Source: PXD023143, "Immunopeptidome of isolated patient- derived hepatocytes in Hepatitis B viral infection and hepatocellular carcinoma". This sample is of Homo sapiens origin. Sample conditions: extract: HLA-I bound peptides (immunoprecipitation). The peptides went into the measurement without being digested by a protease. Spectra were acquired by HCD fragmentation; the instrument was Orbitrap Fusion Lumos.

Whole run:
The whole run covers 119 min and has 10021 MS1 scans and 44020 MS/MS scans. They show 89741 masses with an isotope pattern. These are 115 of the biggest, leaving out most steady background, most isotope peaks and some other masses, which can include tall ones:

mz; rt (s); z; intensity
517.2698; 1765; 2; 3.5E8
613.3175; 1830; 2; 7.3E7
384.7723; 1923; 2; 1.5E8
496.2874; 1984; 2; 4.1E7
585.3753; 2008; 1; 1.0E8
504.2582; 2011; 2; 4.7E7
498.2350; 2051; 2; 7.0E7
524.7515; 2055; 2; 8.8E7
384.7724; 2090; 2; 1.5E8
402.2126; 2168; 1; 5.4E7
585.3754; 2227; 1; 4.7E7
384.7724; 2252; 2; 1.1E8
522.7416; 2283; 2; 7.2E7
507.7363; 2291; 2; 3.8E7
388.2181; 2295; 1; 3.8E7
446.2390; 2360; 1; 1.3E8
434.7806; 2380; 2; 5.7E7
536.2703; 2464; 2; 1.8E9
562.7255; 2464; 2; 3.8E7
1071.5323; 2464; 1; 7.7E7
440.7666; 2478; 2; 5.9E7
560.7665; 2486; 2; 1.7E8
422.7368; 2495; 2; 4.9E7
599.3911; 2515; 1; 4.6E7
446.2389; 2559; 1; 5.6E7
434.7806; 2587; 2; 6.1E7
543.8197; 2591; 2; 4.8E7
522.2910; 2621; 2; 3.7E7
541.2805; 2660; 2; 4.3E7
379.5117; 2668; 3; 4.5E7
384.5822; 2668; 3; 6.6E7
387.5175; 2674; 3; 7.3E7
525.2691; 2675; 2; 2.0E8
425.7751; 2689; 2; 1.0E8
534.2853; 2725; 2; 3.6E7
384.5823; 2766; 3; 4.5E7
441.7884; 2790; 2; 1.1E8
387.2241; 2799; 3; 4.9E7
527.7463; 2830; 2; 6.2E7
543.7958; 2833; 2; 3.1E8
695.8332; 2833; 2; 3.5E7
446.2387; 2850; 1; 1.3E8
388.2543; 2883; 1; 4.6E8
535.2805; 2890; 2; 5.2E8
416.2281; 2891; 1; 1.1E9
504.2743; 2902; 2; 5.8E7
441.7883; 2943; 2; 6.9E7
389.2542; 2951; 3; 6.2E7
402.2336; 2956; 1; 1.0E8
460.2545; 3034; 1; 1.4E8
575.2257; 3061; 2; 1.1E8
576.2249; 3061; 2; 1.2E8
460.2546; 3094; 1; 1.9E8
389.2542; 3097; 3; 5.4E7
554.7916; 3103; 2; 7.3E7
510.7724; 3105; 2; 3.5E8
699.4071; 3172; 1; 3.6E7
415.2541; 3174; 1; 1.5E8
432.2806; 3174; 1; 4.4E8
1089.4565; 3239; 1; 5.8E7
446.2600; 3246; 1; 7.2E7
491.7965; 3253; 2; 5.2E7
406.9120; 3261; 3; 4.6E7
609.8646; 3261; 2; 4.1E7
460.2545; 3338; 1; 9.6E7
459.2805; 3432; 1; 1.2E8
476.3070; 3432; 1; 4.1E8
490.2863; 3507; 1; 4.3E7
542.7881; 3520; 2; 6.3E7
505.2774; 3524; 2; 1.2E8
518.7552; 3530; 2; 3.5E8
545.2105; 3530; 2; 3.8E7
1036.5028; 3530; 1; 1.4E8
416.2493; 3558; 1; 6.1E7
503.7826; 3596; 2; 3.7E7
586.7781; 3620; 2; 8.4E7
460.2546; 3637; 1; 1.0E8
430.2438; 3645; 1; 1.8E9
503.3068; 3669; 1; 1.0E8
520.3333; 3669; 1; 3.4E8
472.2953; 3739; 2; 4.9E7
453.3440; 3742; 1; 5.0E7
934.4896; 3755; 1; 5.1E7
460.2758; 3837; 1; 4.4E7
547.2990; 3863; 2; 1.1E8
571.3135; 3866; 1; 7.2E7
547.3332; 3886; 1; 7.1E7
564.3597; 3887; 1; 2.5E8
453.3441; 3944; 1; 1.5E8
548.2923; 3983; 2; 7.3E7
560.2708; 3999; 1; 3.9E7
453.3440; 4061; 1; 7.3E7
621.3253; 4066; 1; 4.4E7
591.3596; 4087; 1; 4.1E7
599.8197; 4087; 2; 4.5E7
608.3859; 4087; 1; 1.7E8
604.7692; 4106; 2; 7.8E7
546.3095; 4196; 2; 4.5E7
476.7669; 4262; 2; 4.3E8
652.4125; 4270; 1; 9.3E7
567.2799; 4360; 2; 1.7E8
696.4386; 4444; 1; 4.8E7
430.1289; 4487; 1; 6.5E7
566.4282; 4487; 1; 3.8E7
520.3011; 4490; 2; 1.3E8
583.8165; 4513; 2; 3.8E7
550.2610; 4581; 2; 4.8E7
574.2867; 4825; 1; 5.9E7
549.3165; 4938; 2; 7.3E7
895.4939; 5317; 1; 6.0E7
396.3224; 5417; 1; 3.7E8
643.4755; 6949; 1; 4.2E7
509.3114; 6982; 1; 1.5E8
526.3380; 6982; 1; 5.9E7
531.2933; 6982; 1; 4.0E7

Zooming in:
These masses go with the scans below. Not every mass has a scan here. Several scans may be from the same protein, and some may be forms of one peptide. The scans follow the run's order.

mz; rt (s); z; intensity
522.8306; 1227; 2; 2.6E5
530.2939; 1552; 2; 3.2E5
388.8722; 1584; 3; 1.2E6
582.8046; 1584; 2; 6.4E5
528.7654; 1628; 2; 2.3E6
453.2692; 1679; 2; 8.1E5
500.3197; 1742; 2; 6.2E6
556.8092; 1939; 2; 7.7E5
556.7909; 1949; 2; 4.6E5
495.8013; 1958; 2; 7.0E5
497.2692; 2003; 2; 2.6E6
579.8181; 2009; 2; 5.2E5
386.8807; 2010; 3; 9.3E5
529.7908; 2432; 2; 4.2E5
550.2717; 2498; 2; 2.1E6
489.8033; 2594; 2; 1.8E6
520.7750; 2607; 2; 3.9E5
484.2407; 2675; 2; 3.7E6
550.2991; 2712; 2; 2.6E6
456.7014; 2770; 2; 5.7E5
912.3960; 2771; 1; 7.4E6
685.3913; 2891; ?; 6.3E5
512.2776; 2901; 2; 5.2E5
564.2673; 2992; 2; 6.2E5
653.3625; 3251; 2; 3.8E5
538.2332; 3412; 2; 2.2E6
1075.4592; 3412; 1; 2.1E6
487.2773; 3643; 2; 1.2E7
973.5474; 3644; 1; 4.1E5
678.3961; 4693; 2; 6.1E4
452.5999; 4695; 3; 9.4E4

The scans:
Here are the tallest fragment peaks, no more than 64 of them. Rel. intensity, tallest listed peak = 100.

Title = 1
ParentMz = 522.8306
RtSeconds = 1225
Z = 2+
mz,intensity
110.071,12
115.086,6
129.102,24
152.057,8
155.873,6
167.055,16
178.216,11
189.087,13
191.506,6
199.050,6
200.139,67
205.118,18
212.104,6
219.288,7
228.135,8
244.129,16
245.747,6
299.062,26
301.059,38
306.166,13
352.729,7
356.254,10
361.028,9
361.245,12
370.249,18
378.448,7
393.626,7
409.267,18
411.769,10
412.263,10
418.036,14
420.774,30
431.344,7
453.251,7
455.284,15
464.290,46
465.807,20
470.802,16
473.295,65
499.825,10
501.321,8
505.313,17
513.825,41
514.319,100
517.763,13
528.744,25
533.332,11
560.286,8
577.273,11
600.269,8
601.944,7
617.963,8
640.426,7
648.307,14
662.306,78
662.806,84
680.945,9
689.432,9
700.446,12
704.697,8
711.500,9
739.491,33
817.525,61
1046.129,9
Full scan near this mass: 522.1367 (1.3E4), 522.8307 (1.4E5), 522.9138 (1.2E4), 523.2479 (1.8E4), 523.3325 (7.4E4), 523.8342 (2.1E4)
Interpretation: NIKRKVTSV (high)
Identified fragments:
mz,ion
514.319,parent-NH3²⁺
200.139,a2
817.525,y7
464.290,b8²⁺
513.825,parent-H2O²⁺
739.491,b6
420.774,b7²⁺
465.807,y8²⁺
370.249,b6²⁺
409.267,y7²⁺
205.118,y2
455.284,b8-H2O²⁺
189.087,int. TS
306.166,y3
361.245,b6-H2O²⁺
533.332,y5
411.769,b7-H2O²⁺
412.263,b7-NH3²⁺
689.432,y6
711.500,a6
228.135,b2
640.426,b5

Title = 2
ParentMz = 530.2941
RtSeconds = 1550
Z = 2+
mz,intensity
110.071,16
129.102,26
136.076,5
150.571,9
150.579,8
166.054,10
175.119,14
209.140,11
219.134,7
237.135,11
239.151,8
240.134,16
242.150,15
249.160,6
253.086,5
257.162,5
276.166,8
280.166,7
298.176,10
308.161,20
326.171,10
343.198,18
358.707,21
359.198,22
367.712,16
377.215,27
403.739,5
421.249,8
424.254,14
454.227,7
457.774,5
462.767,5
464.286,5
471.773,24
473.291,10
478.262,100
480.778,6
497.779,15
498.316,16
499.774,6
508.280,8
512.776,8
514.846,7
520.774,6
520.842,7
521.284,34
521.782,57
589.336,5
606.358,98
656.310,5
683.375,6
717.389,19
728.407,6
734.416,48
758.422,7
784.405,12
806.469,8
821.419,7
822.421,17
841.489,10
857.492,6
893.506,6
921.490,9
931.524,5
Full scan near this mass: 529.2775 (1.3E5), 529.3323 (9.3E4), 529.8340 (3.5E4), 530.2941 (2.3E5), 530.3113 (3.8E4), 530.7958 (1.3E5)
Interpretation: (-17.03)-QTIQKTTTR (high)
Identified fragments:
mz,ion
478.262,y4
606.358,y5
521.782,parent-NH3²⁺
734.416,y6
521.284,parent-H2O²⁺
377.215,y3
358.707,y6-H2O²⁺
308.161,b3-H2O
717.389,y6-NH3
343.198,int. TIQ
367.712,y6²⁺
242.150,int. IQ
424.254,y7²⁺
175.119,y1
298.176,a3
326.171,b3
276.166,y2
454.227,b4
683.375,b6
257.162,int. QK
589.336,y5-NH3
931.524,y8-NH3

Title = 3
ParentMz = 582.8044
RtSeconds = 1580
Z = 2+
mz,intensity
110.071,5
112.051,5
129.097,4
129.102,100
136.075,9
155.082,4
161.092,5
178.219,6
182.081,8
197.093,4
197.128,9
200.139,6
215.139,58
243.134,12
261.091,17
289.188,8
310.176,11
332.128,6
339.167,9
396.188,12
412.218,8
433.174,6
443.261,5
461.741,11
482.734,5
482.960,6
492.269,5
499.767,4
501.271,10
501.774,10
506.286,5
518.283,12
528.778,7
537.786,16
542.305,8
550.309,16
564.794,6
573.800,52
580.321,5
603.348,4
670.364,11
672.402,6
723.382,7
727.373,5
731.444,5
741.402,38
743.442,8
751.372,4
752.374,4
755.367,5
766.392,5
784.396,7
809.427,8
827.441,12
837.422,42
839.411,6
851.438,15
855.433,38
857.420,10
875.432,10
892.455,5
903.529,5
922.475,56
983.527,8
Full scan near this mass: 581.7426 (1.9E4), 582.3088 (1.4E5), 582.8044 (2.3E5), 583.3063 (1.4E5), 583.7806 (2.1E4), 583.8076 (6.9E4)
Interpretation: EIAQREGAKY (high)
Identified fragments:
mz,ion
215.139,a2
922.475,y8
573.800,parent-H2O²⁺
837.422,b8-H2O
855.433,b8
851.438,y7
827.441,a8
518.283,y9²⁺
243.134,b2
310.176,y2
461.741,y8²⁺
136.075,Imm-Y
182.081,y1
983.527,b9
723.382,y6
784.396,b7
200.139,int. AK
492.269,b9²⁺
766.392,b7-H2O
727.373,b6
580.321,b5-H2O

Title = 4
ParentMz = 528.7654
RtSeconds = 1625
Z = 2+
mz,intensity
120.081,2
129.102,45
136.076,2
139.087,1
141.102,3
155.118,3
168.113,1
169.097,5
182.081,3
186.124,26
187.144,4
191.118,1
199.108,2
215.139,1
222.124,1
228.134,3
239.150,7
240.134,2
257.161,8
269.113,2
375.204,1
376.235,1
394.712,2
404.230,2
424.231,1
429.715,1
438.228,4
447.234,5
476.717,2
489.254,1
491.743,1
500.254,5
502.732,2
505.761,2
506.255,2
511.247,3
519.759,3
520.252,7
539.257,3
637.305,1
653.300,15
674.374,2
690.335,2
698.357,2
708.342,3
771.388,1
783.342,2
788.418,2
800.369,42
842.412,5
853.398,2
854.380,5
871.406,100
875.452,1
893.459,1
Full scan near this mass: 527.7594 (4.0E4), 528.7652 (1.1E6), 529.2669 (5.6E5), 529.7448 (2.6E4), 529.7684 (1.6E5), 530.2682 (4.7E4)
Interpretation: GKAFNRNSY (high)
Identified fragments:
mz,ion
871.406,y7
800.369,y6
186.124,b2
653.300,y5
257.161,b3
520.252,parent-NH3²⁺
239.150,b3-H2O
500.254,y8²⁺
854.380,y7-NH3
169.097,b2-NH3
438.228,b8²⁺
539.257,y4
519.759,parent-H2O²⁺
182.081,y1
269.113,y2
788.418,b7
136.076,Imm-Y
853.398,y7-H2O
394.712,b7²⁺
783.342,y6-NH3
674.374,b6
240.134,b3-NH3
404.230,b4
120.081,Imm-F
429.715,b8-NH3²⁺
875.452,b8
376.235,a4
168.113,b2-H2O
771.388,b7-NH3
491.743,y8-NH3²⁺
489.254,int. AFNR

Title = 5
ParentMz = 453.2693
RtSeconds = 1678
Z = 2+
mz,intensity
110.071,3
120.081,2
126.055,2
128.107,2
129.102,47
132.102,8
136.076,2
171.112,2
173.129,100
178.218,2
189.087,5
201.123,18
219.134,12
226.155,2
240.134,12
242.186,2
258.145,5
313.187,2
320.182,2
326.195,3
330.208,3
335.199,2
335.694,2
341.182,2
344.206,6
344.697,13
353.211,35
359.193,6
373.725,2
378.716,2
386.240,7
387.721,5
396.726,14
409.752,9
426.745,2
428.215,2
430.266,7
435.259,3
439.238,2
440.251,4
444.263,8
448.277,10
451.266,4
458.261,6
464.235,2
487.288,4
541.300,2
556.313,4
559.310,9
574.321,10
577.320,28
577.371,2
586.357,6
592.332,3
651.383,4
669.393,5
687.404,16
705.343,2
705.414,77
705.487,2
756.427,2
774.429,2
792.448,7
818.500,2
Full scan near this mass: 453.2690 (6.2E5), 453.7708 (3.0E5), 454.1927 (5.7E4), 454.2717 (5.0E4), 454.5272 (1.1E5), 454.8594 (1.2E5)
Interpretation: SLKEKTSL (high)
Identified fragments:
mz,ion
173.129,a2
705.414,y6
353.211,y6²⁺
577.320,y5
201.123,b2
687.404,b6
344.697,y6-NH3²⁺
219.134,y2
240.134,int. KE-H2O
448.277,y4
409.752,y7²⁺
559.310,y5-H2O
132.102,y1
444.263,parent-H2O²⁺
430.266,y4-H2O
386.240,int. KEK
458.261,b4
586.357,b5
344.206,b6²⁺
359.193,int. EKT
387.721,b7²⁺
189.087,int. TS
258.145,int. KE
669.393,b6-H2O
487.288,int. KEKT
440.251,b4-H2O
335.199,b6-H2O²⁺
378.716,b7-H2O²⁺
756.427,b7-H2O
320.182,y3
242.186,int. LK
818.500,y7
774.429,b7
335.694,b6-NH3²⁺
341.182,int. EKT-H2O

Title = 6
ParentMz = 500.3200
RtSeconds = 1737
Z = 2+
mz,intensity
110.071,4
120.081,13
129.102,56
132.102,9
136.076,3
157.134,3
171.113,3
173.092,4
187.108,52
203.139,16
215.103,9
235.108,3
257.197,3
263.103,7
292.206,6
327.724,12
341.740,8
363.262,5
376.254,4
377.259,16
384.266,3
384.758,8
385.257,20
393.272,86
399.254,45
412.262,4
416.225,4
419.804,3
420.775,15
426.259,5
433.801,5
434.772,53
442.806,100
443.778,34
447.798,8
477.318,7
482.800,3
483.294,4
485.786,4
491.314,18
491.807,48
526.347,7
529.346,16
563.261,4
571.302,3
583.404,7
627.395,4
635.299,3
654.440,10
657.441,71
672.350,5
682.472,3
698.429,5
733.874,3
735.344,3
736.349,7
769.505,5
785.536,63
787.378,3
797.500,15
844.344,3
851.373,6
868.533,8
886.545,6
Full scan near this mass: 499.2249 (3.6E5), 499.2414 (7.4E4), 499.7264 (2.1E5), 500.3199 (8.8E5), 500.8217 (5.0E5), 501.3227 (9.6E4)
Interpretation: DVKKRAVAL (high)
Identified fragments:
mz,ion
442.806,y8²⁺
393.272,y7²⁺
657.441,y6
785.536,y7
434.772,b8²⁺
187.108,a2
491.807,parent-NH3²⁺
399.254,b7²⁺
491.314,parent-H2O²⁺
203.139,y2
529.346,y5
797.500,b7
215.103,b2
132.102,y1
868.533,b8
384.758,y7-NH3²⁺
698.429,b6
769.505,a7
426.259,b8-NH3²⁺
627.395,b5
171.113,int. AV
257.197,int. KK

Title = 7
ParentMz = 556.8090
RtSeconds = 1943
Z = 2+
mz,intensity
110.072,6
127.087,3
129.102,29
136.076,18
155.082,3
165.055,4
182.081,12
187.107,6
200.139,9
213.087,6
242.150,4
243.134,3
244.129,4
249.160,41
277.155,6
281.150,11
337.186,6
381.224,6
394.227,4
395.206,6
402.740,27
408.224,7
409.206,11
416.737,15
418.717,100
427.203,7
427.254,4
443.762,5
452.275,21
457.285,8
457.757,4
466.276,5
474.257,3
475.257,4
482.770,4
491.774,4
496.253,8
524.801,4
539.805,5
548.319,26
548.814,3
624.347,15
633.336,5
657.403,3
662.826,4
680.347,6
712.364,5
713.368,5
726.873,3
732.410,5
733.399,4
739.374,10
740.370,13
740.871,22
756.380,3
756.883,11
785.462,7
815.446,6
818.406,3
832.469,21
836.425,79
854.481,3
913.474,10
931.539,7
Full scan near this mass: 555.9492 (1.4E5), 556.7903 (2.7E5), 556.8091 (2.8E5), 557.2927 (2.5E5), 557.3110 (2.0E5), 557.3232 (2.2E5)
Interpretation: AKYKNQVVY (high)
Identified fragments:
mz,ion
832.469,b7
136.076,Imm-Y
416.737,b7²⁺
182.081,y1
281.150,y2
913.474,y7
200.139,b2
931.539,b8
408.224,b7-NH3²⁺
815.446,b7-NH3
466.276,b8²⁺
457.757,b8-NH3²⁺
733.399,b6
Another precursor seems to contribute: YIPDKTGRY/2 at m/z 556.79, with b2 277.155, y3 395.206, y4 496.253, y5 624.347, y6 739.374, y7 836.425

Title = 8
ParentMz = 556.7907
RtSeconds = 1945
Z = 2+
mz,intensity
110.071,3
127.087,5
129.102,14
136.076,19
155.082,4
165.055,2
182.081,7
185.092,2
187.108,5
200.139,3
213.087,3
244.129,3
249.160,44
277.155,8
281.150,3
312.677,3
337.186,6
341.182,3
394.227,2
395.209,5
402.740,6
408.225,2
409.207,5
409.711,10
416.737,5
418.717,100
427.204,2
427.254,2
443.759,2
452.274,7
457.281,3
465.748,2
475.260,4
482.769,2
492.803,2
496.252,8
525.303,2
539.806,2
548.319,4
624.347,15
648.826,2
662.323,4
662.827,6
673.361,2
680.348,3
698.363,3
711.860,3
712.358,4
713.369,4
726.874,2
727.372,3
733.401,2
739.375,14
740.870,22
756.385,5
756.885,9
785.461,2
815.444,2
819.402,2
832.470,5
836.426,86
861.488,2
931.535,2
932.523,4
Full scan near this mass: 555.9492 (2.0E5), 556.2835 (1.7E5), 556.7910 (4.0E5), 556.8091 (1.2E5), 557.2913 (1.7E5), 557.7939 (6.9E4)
Interpretation: YIPDKTGRY (high)
Identified fragments:
mz,ion
418.717,y7²⁺
836.426,y7
249.160,a2
136.076,Imm-Y
624.347,y5
739.375,y6
409.711,y7-H2O²⁺
496.252,y4
277.155,b2
182.081,y1
475.260,y8²⁺
244.129,int. DK
213.087,int. PD
312.677,y5²⁺
341.182,int. PDK
819.402,y7-NH3
185.092,int. PD-CO

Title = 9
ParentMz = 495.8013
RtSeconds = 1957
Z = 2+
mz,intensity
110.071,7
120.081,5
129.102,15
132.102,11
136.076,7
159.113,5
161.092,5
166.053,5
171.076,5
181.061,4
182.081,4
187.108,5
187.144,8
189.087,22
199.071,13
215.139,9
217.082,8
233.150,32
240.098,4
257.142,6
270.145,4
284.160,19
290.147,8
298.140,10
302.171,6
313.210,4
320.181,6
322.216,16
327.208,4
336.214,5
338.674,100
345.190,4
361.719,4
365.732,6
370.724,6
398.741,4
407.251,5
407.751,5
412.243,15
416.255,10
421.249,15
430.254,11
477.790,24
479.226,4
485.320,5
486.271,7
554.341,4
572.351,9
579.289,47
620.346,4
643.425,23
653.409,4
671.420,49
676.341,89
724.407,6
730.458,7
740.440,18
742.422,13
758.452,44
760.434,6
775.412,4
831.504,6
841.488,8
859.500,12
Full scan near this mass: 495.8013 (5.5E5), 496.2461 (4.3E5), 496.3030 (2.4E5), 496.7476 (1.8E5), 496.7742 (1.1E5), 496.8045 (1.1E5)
Interpretation: RKVTSVSTL (high)
Identified fragments:
mz,ion
671.420,b6
758.452,b7
233.150,y2
643.425,a6
740.440,b7-H2O
421.249,b8-H2O²⁺
859.500,b8
132.102,y1
430.254,b8²⁺
215.139,y2-H2O
572.351,b5
841.488,b8-H2O
730.458,a7
320.181,y3
370.724,b7-H2O²⁺
302.171,y3-H2O
831.504,a8
336.214,b6²⁺
485.320,b4
327.208,b6-H2O²⁺
554.341,b5-H2O
653.409,b6-H2O

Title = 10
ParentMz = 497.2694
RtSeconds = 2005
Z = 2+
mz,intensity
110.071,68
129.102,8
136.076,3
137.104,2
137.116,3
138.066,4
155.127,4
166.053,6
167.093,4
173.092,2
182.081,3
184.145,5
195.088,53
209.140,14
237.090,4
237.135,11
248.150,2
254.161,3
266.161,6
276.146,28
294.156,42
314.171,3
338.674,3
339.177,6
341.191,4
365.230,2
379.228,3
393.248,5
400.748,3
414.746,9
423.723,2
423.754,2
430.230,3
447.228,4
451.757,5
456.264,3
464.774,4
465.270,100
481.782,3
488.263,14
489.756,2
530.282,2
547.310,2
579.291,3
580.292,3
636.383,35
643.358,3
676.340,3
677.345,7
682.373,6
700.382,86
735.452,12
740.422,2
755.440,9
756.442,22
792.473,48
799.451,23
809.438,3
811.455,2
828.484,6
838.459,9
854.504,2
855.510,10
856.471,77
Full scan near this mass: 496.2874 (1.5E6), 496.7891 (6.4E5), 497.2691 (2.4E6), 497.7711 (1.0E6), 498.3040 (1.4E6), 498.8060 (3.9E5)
Interpretation: HGVPRPLAM(+15.99) (high)
Identified fragments:
mz,ion
465.270,parent-CH4SO²⁺
700.382,y6
856.471,y8
110.071,Imm-H
195.088,b2
792.473,y8-CH4SO
294.156,b3
636.383,y6-CH4SO
276.146,b3-H2O
799.451,y7
488.263,parent-H2O²⁺
735.452,y7-CH4SO
414.746,b8²⁺
166.053,y1
266.161,a3
828.484,b8
237.090,y2
447.228,y4
167.093,a2
379.228,b7²⁺
254.161,int. PR
314.171,b6-NH3²⁺
547.310,b5
811.455,b8-NH3
740.422,b7-NH3
530.282,b5-NH3
173.092,y2-CH4SO

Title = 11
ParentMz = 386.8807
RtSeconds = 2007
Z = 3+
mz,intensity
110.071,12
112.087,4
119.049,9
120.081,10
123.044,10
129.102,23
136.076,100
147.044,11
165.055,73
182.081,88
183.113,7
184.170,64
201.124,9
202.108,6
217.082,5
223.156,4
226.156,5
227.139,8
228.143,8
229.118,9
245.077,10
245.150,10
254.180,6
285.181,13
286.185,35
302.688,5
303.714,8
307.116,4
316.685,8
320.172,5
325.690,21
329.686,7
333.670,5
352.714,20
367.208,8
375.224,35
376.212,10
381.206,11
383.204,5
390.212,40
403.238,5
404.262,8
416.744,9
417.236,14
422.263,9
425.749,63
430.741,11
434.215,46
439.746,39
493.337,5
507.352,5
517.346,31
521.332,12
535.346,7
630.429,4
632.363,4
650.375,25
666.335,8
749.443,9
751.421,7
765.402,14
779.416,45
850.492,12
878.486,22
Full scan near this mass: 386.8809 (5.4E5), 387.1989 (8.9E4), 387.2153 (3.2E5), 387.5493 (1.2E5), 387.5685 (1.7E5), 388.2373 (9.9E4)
Interpretation: RKHIDEVVY (high)
Identified fragments:
mz,ion
136.076,Imm-Y
182.081,y1
779.416,b6
390.212,b6²⁺
439.746,b7²⁺
650.375,b5
878.486,b7
325.690,b5²⁺
110.071,Imm-H
850.492,a7
430.741,b7-H2O²⁺
381.206,parent-NH3³⁺
422.263,b3
316.685,b5-H2O²⁺
751.421,a6
535.346,b4
507.352,a4
112.087,Imm-R-NH3
632.363,b5-H2O

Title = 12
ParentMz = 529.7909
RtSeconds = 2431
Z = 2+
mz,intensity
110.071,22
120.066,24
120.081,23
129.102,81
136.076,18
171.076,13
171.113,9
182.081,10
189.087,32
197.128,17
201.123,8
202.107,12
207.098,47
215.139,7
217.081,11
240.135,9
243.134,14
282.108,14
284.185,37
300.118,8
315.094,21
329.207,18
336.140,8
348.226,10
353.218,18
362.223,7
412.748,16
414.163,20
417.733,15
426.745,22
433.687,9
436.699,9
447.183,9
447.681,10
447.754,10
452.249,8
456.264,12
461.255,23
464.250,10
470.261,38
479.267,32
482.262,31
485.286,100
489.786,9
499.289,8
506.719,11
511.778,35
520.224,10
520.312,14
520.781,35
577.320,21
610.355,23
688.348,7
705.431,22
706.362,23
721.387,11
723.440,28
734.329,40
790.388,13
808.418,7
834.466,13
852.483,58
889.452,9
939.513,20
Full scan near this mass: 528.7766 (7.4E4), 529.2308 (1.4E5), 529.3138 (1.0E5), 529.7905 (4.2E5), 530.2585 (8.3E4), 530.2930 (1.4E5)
Interpretation: (-17.03)-QLKEKIEST (high)
Identified fragments:
mz,ion
852.483,b7
207.098,y2
470.261,b8²⁺
520.781,parent-H2O²⁺
189.087,y2-H2O
482.262,b4
723.440,b6
120.066,y1
706.362,y6
610.355,b5
461.255,b8-H2O²⁺
426.745,b7²⁺
705.431,b6-H2O
577.320,y5
939.513,b8
353.218,b3
197.128,a2
417.733,y7²⁺
243.134,int. IE
217.081,int. ES
464.250,b4-H2O
336.140,y3
215.139,int. IE-CO
362.223,b6²⁺
688.348,y6-H2O

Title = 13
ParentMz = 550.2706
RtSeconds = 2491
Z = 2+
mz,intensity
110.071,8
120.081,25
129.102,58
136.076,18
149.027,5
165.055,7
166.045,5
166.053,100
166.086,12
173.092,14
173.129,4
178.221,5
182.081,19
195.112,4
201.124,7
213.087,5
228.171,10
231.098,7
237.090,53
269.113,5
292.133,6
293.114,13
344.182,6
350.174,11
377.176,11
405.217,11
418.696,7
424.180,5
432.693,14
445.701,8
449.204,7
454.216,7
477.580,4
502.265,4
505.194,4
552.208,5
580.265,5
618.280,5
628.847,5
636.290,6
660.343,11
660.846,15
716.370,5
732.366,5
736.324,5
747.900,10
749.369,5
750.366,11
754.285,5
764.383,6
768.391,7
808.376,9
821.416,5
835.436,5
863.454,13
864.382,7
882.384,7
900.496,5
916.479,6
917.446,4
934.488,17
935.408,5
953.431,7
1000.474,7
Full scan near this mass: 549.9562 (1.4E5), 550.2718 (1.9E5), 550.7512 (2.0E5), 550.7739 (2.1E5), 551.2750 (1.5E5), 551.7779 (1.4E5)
Interpretation: VKYETELAM(+15.99) (high)
Identified fragments:
mz,ion
166.053,y1
237.090,y2
136.076,Imm-Y
934.488,b8
173.092,y2-CH4SO
863.454,b7
350.174,y3
750.366,b6
228.171,b2
808.376,y7-CH4SO
1000.474,y8
344.182,int. TEL
916.479,b8-H2O
580.265,y5
502.265,b4-H2O

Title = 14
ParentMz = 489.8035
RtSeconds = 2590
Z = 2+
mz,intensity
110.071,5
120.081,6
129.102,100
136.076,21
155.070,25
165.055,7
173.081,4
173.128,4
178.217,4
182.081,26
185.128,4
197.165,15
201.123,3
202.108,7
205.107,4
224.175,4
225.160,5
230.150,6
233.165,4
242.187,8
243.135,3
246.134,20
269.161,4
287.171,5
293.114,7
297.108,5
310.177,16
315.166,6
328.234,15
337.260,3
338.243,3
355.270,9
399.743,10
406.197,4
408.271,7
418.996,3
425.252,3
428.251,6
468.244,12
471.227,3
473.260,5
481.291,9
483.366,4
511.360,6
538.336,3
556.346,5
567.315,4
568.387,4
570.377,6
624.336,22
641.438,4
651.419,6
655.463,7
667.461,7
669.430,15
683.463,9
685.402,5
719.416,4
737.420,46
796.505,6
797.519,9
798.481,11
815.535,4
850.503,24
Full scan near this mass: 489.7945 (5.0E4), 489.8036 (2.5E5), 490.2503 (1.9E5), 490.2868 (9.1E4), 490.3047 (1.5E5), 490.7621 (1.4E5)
Interpretation: KLLGVGTKY (high)
Identified fragments:
mz,ion
737.420,y7
182.081,y1
850.503,y8
624.336,y6
136.076,Imm-Y
310.177,y2
669.430,b7
468.244,y4
797.519,b8
355.270,b3
481.291,parent-NH3²⁺
242.187,b2
230.150,int. TK
511.360,b5
651.419,b7-H2O
315.166,int. GVGT
225.160,b2-NH3
287.171,int. GTK
224.175,b2-H2O
719.416,y7-H2O
269.161,int. GTK-H2O
641.438,a7
568.387,b6
567.315,y5
483.366,a5
338.243,b3-NH3
337.260,b3-H2O

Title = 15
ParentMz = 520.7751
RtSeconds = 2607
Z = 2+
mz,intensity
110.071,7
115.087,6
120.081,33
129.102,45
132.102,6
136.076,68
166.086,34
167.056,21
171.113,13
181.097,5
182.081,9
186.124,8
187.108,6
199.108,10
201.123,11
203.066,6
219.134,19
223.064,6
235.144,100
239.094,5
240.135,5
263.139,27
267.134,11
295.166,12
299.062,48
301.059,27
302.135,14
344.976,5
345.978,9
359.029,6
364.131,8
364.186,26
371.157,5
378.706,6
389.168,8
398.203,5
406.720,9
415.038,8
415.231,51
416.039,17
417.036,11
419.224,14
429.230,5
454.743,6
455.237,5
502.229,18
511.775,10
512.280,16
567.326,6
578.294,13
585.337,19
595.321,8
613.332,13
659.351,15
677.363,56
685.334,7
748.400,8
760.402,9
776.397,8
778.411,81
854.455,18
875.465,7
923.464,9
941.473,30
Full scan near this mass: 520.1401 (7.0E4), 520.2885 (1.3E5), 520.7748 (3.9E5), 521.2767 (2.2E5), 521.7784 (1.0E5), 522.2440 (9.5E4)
Interpretation: VYTKANPTF (high)
Identified fragments:
mz,ion
235.144,a2
778.411,y7
136.076,Imm-Y
677.363,b6
415.231,int. TKAN
166.086,y1
120.081,Imm-F
941.473,y8
263.139,b2
364.186,b3
659.351,b6-H2O
171.113,int. PT-CO
267.134,y2
511.775,parent-H2O²⁺
199.108,int. PT
760.402,y7-H2O
923.464,y8-H2O
875.465,b8
378.706,b7-H2O²⁺
429.230,b8-H2O²⁺
181.097,int. PT-H2O

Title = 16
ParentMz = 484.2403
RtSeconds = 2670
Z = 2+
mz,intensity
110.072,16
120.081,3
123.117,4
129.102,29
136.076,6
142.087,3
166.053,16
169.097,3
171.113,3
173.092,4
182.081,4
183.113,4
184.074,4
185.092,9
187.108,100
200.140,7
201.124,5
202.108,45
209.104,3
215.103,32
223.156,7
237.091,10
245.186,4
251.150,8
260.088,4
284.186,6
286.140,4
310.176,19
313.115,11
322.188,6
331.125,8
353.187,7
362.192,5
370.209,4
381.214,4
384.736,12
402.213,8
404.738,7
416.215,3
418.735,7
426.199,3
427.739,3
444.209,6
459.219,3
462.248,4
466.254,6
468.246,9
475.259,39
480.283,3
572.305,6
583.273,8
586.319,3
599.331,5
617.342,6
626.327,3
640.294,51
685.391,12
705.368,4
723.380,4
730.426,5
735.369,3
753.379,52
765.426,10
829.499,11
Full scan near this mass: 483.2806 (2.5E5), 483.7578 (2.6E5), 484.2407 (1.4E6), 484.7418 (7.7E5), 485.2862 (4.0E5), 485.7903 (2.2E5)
Interpretation: DVIGDSAKY (high)
Identified fragments:
mz,ion
187.108,a2
753.379,y7
640.294,y6
215.103,b2
310.176,y2
468.246,y4
583.273,y5
331.125,int. GDSA
200.140,int. AK
136.076,Imm-Y
286.140,int. IGD
381.214,y3
182.081,y1
260.088,int. GDS
735.369,y7-H2O
171.113,int. IG

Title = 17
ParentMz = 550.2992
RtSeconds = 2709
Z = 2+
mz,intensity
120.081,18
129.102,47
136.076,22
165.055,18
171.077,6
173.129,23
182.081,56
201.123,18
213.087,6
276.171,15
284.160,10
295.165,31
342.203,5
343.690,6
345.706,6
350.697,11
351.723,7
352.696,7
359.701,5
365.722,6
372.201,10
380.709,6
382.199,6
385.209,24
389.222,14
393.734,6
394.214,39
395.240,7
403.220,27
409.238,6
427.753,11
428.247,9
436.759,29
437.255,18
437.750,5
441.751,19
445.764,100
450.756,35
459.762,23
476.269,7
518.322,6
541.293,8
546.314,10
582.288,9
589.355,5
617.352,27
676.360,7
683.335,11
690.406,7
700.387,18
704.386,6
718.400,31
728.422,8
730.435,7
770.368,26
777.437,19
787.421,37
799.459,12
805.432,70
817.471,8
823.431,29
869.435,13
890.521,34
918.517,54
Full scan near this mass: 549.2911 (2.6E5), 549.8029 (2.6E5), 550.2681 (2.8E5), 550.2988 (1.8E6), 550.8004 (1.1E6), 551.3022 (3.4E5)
Interpretation: RKNFATSLY (high)
Identified fragments:
mz,ion
805.432,b7
182.081,y1
918.517,b8
394.214,b7-H2O²⁺
787.421,b7-H2O
450.756,b8-H2O²⁺
890.521,a8
295.165,y2
718.400,b6
617.352,b5
403.220,b7²⁺
459.762,b8²⁺
173.129,int. SL-CO
136.076,Imm-Y
777.437,a7
700.387,b6-H2O
201.123,int. SL
120.081,Imm-F
683.335,y6-H2O
350.697,b6-H2O²⁺
546.314,b4
541.293,parent-H2O²⁺
690.406,a6
382.199,y3
518.322,a4
589.355,a5
359.701,b6²⁺

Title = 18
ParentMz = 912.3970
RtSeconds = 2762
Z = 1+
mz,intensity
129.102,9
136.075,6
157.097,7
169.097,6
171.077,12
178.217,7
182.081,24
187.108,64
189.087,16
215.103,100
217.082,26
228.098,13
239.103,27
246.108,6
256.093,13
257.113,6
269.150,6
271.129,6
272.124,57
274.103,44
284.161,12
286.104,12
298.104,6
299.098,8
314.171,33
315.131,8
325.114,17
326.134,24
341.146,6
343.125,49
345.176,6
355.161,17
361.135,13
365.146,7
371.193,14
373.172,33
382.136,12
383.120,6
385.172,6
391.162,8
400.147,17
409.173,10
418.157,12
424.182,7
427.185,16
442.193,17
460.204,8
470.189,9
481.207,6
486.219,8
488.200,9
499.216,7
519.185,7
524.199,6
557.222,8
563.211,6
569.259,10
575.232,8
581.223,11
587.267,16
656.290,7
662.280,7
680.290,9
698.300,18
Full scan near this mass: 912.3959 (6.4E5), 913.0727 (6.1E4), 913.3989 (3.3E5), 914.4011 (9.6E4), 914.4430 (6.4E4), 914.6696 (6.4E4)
Interpretation: DVVGDTSGY (high)
Identified fragments:
mz,ion
215.103,b2
187.108,a2
272.124,int. VGD
274.103,int. GDT
314.171,b3
373.172,int. VGDT
239.103,y2
217.082,int. DT
326.134,y3
182.081,y1
698.300,y7
427.185,y4
189.087,int. TS
587.267,b6
371.193,b4
228.098,int. TSG-H2O
361.135,int. GDTS
256.093,int. GDT-H2O
171.077,int. TS-H2O
581.223,y6-H2O
409.173,y4-H2O
569.259,b6-H2O
129.102,int. VG-CO
680.290,y7-H2O
486.219,b5
656.290,b7-H2O
157.097,int. VG
246.108,int. TSG
136.075,Imm-Y
524.199,y5-H2O

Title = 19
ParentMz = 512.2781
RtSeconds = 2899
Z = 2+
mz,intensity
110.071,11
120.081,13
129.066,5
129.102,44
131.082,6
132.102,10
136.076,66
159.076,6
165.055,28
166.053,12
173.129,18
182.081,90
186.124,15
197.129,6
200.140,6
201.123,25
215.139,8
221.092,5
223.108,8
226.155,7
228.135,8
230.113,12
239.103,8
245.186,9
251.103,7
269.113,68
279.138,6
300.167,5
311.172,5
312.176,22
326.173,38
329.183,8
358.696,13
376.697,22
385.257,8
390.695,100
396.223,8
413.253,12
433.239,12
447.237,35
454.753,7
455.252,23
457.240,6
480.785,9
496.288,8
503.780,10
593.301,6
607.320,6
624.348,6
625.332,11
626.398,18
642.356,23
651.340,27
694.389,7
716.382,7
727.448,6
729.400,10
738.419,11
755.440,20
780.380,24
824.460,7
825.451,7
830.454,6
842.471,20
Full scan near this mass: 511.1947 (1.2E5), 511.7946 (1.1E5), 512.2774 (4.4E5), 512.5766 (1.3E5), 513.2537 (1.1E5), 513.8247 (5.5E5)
Interpretation: GKNITQLSY (high)
Identified fragments:
mz,ion
182.081,y1
269.113,y2
136.076,Imm-Y
642.356,b6
842.471,b8
755.440,b7
186.124,b2
413.253,b4
625.332,b6-NH3
738.419,b7-NH3
385.257,a4
329.183,int. NIT
496.288,b5-H2O
396.223,b4-NH3
824.460,b8-H2O
825.451,b8-NH3
251.103,y2-H2O
624.348,b6-H2O
457.240,int. NITQ
727.448,a7
300.167,b3
311.172,int. NIT-H2O

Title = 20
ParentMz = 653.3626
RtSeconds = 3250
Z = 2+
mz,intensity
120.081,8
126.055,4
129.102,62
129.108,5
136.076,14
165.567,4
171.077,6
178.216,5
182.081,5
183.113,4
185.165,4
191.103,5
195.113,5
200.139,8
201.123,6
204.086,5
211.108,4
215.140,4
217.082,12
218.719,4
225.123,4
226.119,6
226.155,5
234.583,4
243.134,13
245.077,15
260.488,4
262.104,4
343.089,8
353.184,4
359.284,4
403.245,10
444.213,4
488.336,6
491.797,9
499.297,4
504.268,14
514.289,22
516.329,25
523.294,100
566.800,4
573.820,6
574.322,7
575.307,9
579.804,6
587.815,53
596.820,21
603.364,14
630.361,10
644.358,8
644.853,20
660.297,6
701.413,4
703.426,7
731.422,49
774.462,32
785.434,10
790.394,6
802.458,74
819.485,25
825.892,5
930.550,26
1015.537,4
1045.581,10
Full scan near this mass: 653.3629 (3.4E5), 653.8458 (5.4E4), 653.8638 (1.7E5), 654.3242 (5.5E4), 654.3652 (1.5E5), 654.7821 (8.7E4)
Interpretation: RFVLSQAKDEL (high)
Identified fragments:
mz,ion
523.294,b9²⁺
802.458,b7
587.815,b10²⁺
731.422,b6
774.462,a7
930.550,b8
516.329,b4
514.289,b9-H2O²⁺
644.853,parent-NH3²⁺
245.077,int. DE
603.364,b5
504.268,y4
243.134,y2-H2O
217.082,int. DE-CO
403.245,b3
785.434,b7-NH3
1045.581,b9
575.307,y5
644.358,parent-H2O²⁺
120.081,Imm-F
200.139,int. AK
703.426,a6
201.123,int. LS
488.336,a4
790.394,y7
566.800,y10-NH3²⁺
444.213,int. AKDE
183.113,int. LS-H2O

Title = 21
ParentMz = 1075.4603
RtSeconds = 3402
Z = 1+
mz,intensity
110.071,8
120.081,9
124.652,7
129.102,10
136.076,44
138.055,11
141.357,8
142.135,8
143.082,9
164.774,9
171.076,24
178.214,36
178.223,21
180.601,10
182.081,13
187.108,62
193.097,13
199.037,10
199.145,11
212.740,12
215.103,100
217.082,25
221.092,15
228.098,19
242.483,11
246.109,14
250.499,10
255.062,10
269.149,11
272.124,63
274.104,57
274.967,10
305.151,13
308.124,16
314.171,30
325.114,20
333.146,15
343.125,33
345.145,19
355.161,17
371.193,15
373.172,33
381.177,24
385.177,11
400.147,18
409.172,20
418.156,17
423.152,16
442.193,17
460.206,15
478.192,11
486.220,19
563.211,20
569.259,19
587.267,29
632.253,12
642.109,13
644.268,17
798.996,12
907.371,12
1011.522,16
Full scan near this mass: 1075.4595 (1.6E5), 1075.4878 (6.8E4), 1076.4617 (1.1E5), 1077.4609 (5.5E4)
Compared with scan 18, the neutral mass is about 163.06 Da heavier. Recurring here: scan 18's b2, b3, b4, b5, b6 and y1.
Interpretation: DVVGDTSGYY (high)
Identified fragments:
mz,ion
215.103,b2
272.124,int. VGD
187.108,a2
274.104,int. GDT
136.076,Imm-Y
373.172,int. VGDT
314.171,b3
587.267,b6
409.172,int. TSGY
569.259,b6-H2O
486.220,b5
228.098,int. TSG-H2O
345.145,y2
308.124,int. SGY
371.193,b4
246.109,int. TSG
182.081,y1

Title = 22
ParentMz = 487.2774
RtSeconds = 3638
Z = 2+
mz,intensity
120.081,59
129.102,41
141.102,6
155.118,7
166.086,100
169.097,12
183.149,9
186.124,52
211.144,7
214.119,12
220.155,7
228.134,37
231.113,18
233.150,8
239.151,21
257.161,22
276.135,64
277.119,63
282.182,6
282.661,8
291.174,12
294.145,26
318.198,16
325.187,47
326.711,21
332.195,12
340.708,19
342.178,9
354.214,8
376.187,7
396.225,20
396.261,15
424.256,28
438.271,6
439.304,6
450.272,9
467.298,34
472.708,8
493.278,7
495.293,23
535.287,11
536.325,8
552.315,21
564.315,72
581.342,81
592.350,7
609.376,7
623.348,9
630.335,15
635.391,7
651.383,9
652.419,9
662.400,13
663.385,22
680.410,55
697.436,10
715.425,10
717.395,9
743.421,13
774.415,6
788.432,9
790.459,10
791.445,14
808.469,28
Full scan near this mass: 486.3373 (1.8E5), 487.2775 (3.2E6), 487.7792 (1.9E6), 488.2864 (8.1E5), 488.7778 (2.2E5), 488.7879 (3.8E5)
Interpretation: GKAPLNVQF (high)
Identified fragments:
mz,ion
166.086,y1
581.342,b6
564.315,b6-NH3
276.135,y2-H2O
277.119,y2-NH3
120.081,Imm-F
680.410,b7
186.124,b2
325.187,int. PLN
228.134,int. LN
467.298,b5
424.256,int. PLNV
808.469,b8
294.145,y2
257.161,b3
663.385,b7-NH3
239.151,b3-H2O
552.315,int. PLNVQ
396.225,b8-NH3²⁺
340.708,b7²⁺
791.445,b8-NH3
662.400,b7-H2O
291.174,b6²⁺
214.119,int. NV
169.097,b2-NH3
332.195,b7-NH3²⁺
790.459,b8-H2O
717.395,y6
788.432,y7
652.419,a7
342.178,int. NVQ
183.149,int. PL-CO
450.272,b5-NH3
282.661,b6-NH3²⁺
354.214,b4
211.144,int. PL
376.187,y3-NH3
439.304,a5
282.182,int. APL

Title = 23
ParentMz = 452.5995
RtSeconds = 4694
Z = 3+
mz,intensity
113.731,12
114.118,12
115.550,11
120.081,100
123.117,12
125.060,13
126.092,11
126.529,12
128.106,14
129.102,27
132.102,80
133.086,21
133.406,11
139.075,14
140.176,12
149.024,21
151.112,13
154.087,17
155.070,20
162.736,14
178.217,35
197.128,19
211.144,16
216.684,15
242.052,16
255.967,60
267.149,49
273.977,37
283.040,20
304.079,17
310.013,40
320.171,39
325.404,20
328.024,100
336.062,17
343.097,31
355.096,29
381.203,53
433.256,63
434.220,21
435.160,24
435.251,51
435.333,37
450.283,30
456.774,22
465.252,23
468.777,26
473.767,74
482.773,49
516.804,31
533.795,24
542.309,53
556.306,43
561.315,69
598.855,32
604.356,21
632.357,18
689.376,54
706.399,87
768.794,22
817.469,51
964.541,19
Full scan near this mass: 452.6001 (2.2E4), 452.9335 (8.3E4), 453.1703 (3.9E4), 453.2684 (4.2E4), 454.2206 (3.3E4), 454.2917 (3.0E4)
Interpretation: RYLQAGKFFLL (high)
Identified fragments:
mz,ion
120.081,Imm-F
132.102,y1
473.767,b8-H2O²⁺
561.315,b4
433.256,b3
689.376,b6
817.469,b7
482.773,b8²⁺
556.306,b9²⁺
320.171,b2
604.356,a5
964.541,b8
632.357,b5

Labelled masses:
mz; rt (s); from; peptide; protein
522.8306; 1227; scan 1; NIKRKVTSV; HSF1
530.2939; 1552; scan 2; (-17.03)-QTIQKTTTR; KRT18 (or a close relative)
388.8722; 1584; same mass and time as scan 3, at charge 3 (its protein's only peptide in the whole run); EIAQREGAKY; ASS1 (rests on one peptide)
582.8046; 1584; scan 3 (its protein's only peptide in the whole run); EIAQREGAKY; ASS1 (rests on one peptide)
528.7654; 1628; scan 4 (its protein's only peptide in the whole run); GKAFNRNSY; ZKSCAN1 (rests on one peptide)
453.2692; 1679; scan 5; SLKEKTSL; DST
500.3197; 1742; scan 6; DVKKRAVAL; DST
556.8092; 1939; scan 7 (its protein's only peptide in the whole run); AKYKNQVVY; INTS10 (rests on one peptide)
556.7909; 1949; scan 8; YIPDKTGRY; FLNB
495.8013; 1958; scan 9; RKVTSVSTL; HSF1
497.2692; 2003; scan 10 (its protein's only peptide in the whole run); HGVPRPLAM(+15.99); GATA4 (or a close relative) (rests on one peptide)
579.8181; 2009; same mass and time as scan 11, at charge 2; RKHIDEVVY; FAR1
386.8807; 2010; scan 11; RKHIDEVVY; FAR1
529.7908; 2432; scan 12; (-17.03)-QLKEKIEST; GBP4
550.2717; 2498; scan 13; VKYETELAM(+15.99); KRT18 (or a close relative)
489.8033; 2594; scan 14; KLLGVGTKY; GBP4
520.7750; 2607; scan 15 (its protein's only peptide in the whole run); VYTKANPTF; SPRED2 (rests on one peptide)
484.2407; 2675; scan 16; DVIGDSAKY; A2M
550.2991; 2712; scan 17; RKNFATSLY; ANXA5
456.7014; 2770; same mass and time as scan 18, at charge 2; DVVGDTSGY; ANXA5
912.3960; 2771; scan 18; DVVGDTSGY; ANXA5
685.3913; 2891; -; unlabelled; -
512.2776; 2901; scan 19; GKNITQLSY; INPP5B
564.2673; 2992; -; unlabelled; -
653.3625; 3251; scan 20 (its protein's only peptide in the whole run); RFVLSQAKDEL; TXNDC5 (rests on one peptide)
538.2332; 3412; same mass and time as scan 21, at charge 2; DVVGDTSGYY; ANXA5
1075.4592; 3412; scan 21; DVVGDTSGYY; ANXA5
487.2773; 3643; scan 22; GKAPLNVQF; FLNB
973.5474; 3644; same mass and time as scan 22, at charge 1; GKAPLNVQF; FLNB
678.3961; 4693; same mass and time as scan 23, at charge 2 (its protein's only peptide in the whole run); RYLQAGKFFLL; WDR19 (rests on one peptide)
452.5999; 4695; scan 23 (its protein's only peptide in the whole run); RYLQAGKFFLL; WDR19 (rests on one peptide)

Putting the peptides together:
- Scans 1 and 9: 2 peptides of Heat shock factor protein 1 (HSF1, Q00613). These scans cover residues 114-125 of its 529 residues.
- Scans 2 and 13: 2 peptides of Keratin, type I cytoskeletal 18 (KRT18, P05783). These scans cover residues 166-174 and 403-411 of its 430 residues.
- Scans 5 and 6: 2 peptides of Dystonin (DST, Q03001). These scans cover residues 6032-6040 and 6770-6777 of its 7570 residues.
- Scans 8 and 22: 2 peptides of Filamin-B (FLNB, O75369). These scans cover residues 876-884 and 1580-1588 of its 2602 residues.
- Scans 12 and 14: 2 peptides of Guanylate-binding protein 4 (GBP4, Q96PP9). These scans cover residues 592-600 and 627-635 of its 640 residues.
- Scans 17, 18 and 21: 3 peptides of Annexin A5 (ANXA5, P08758). These scans cover residues 140-149 and 289-297 of its 320 residues.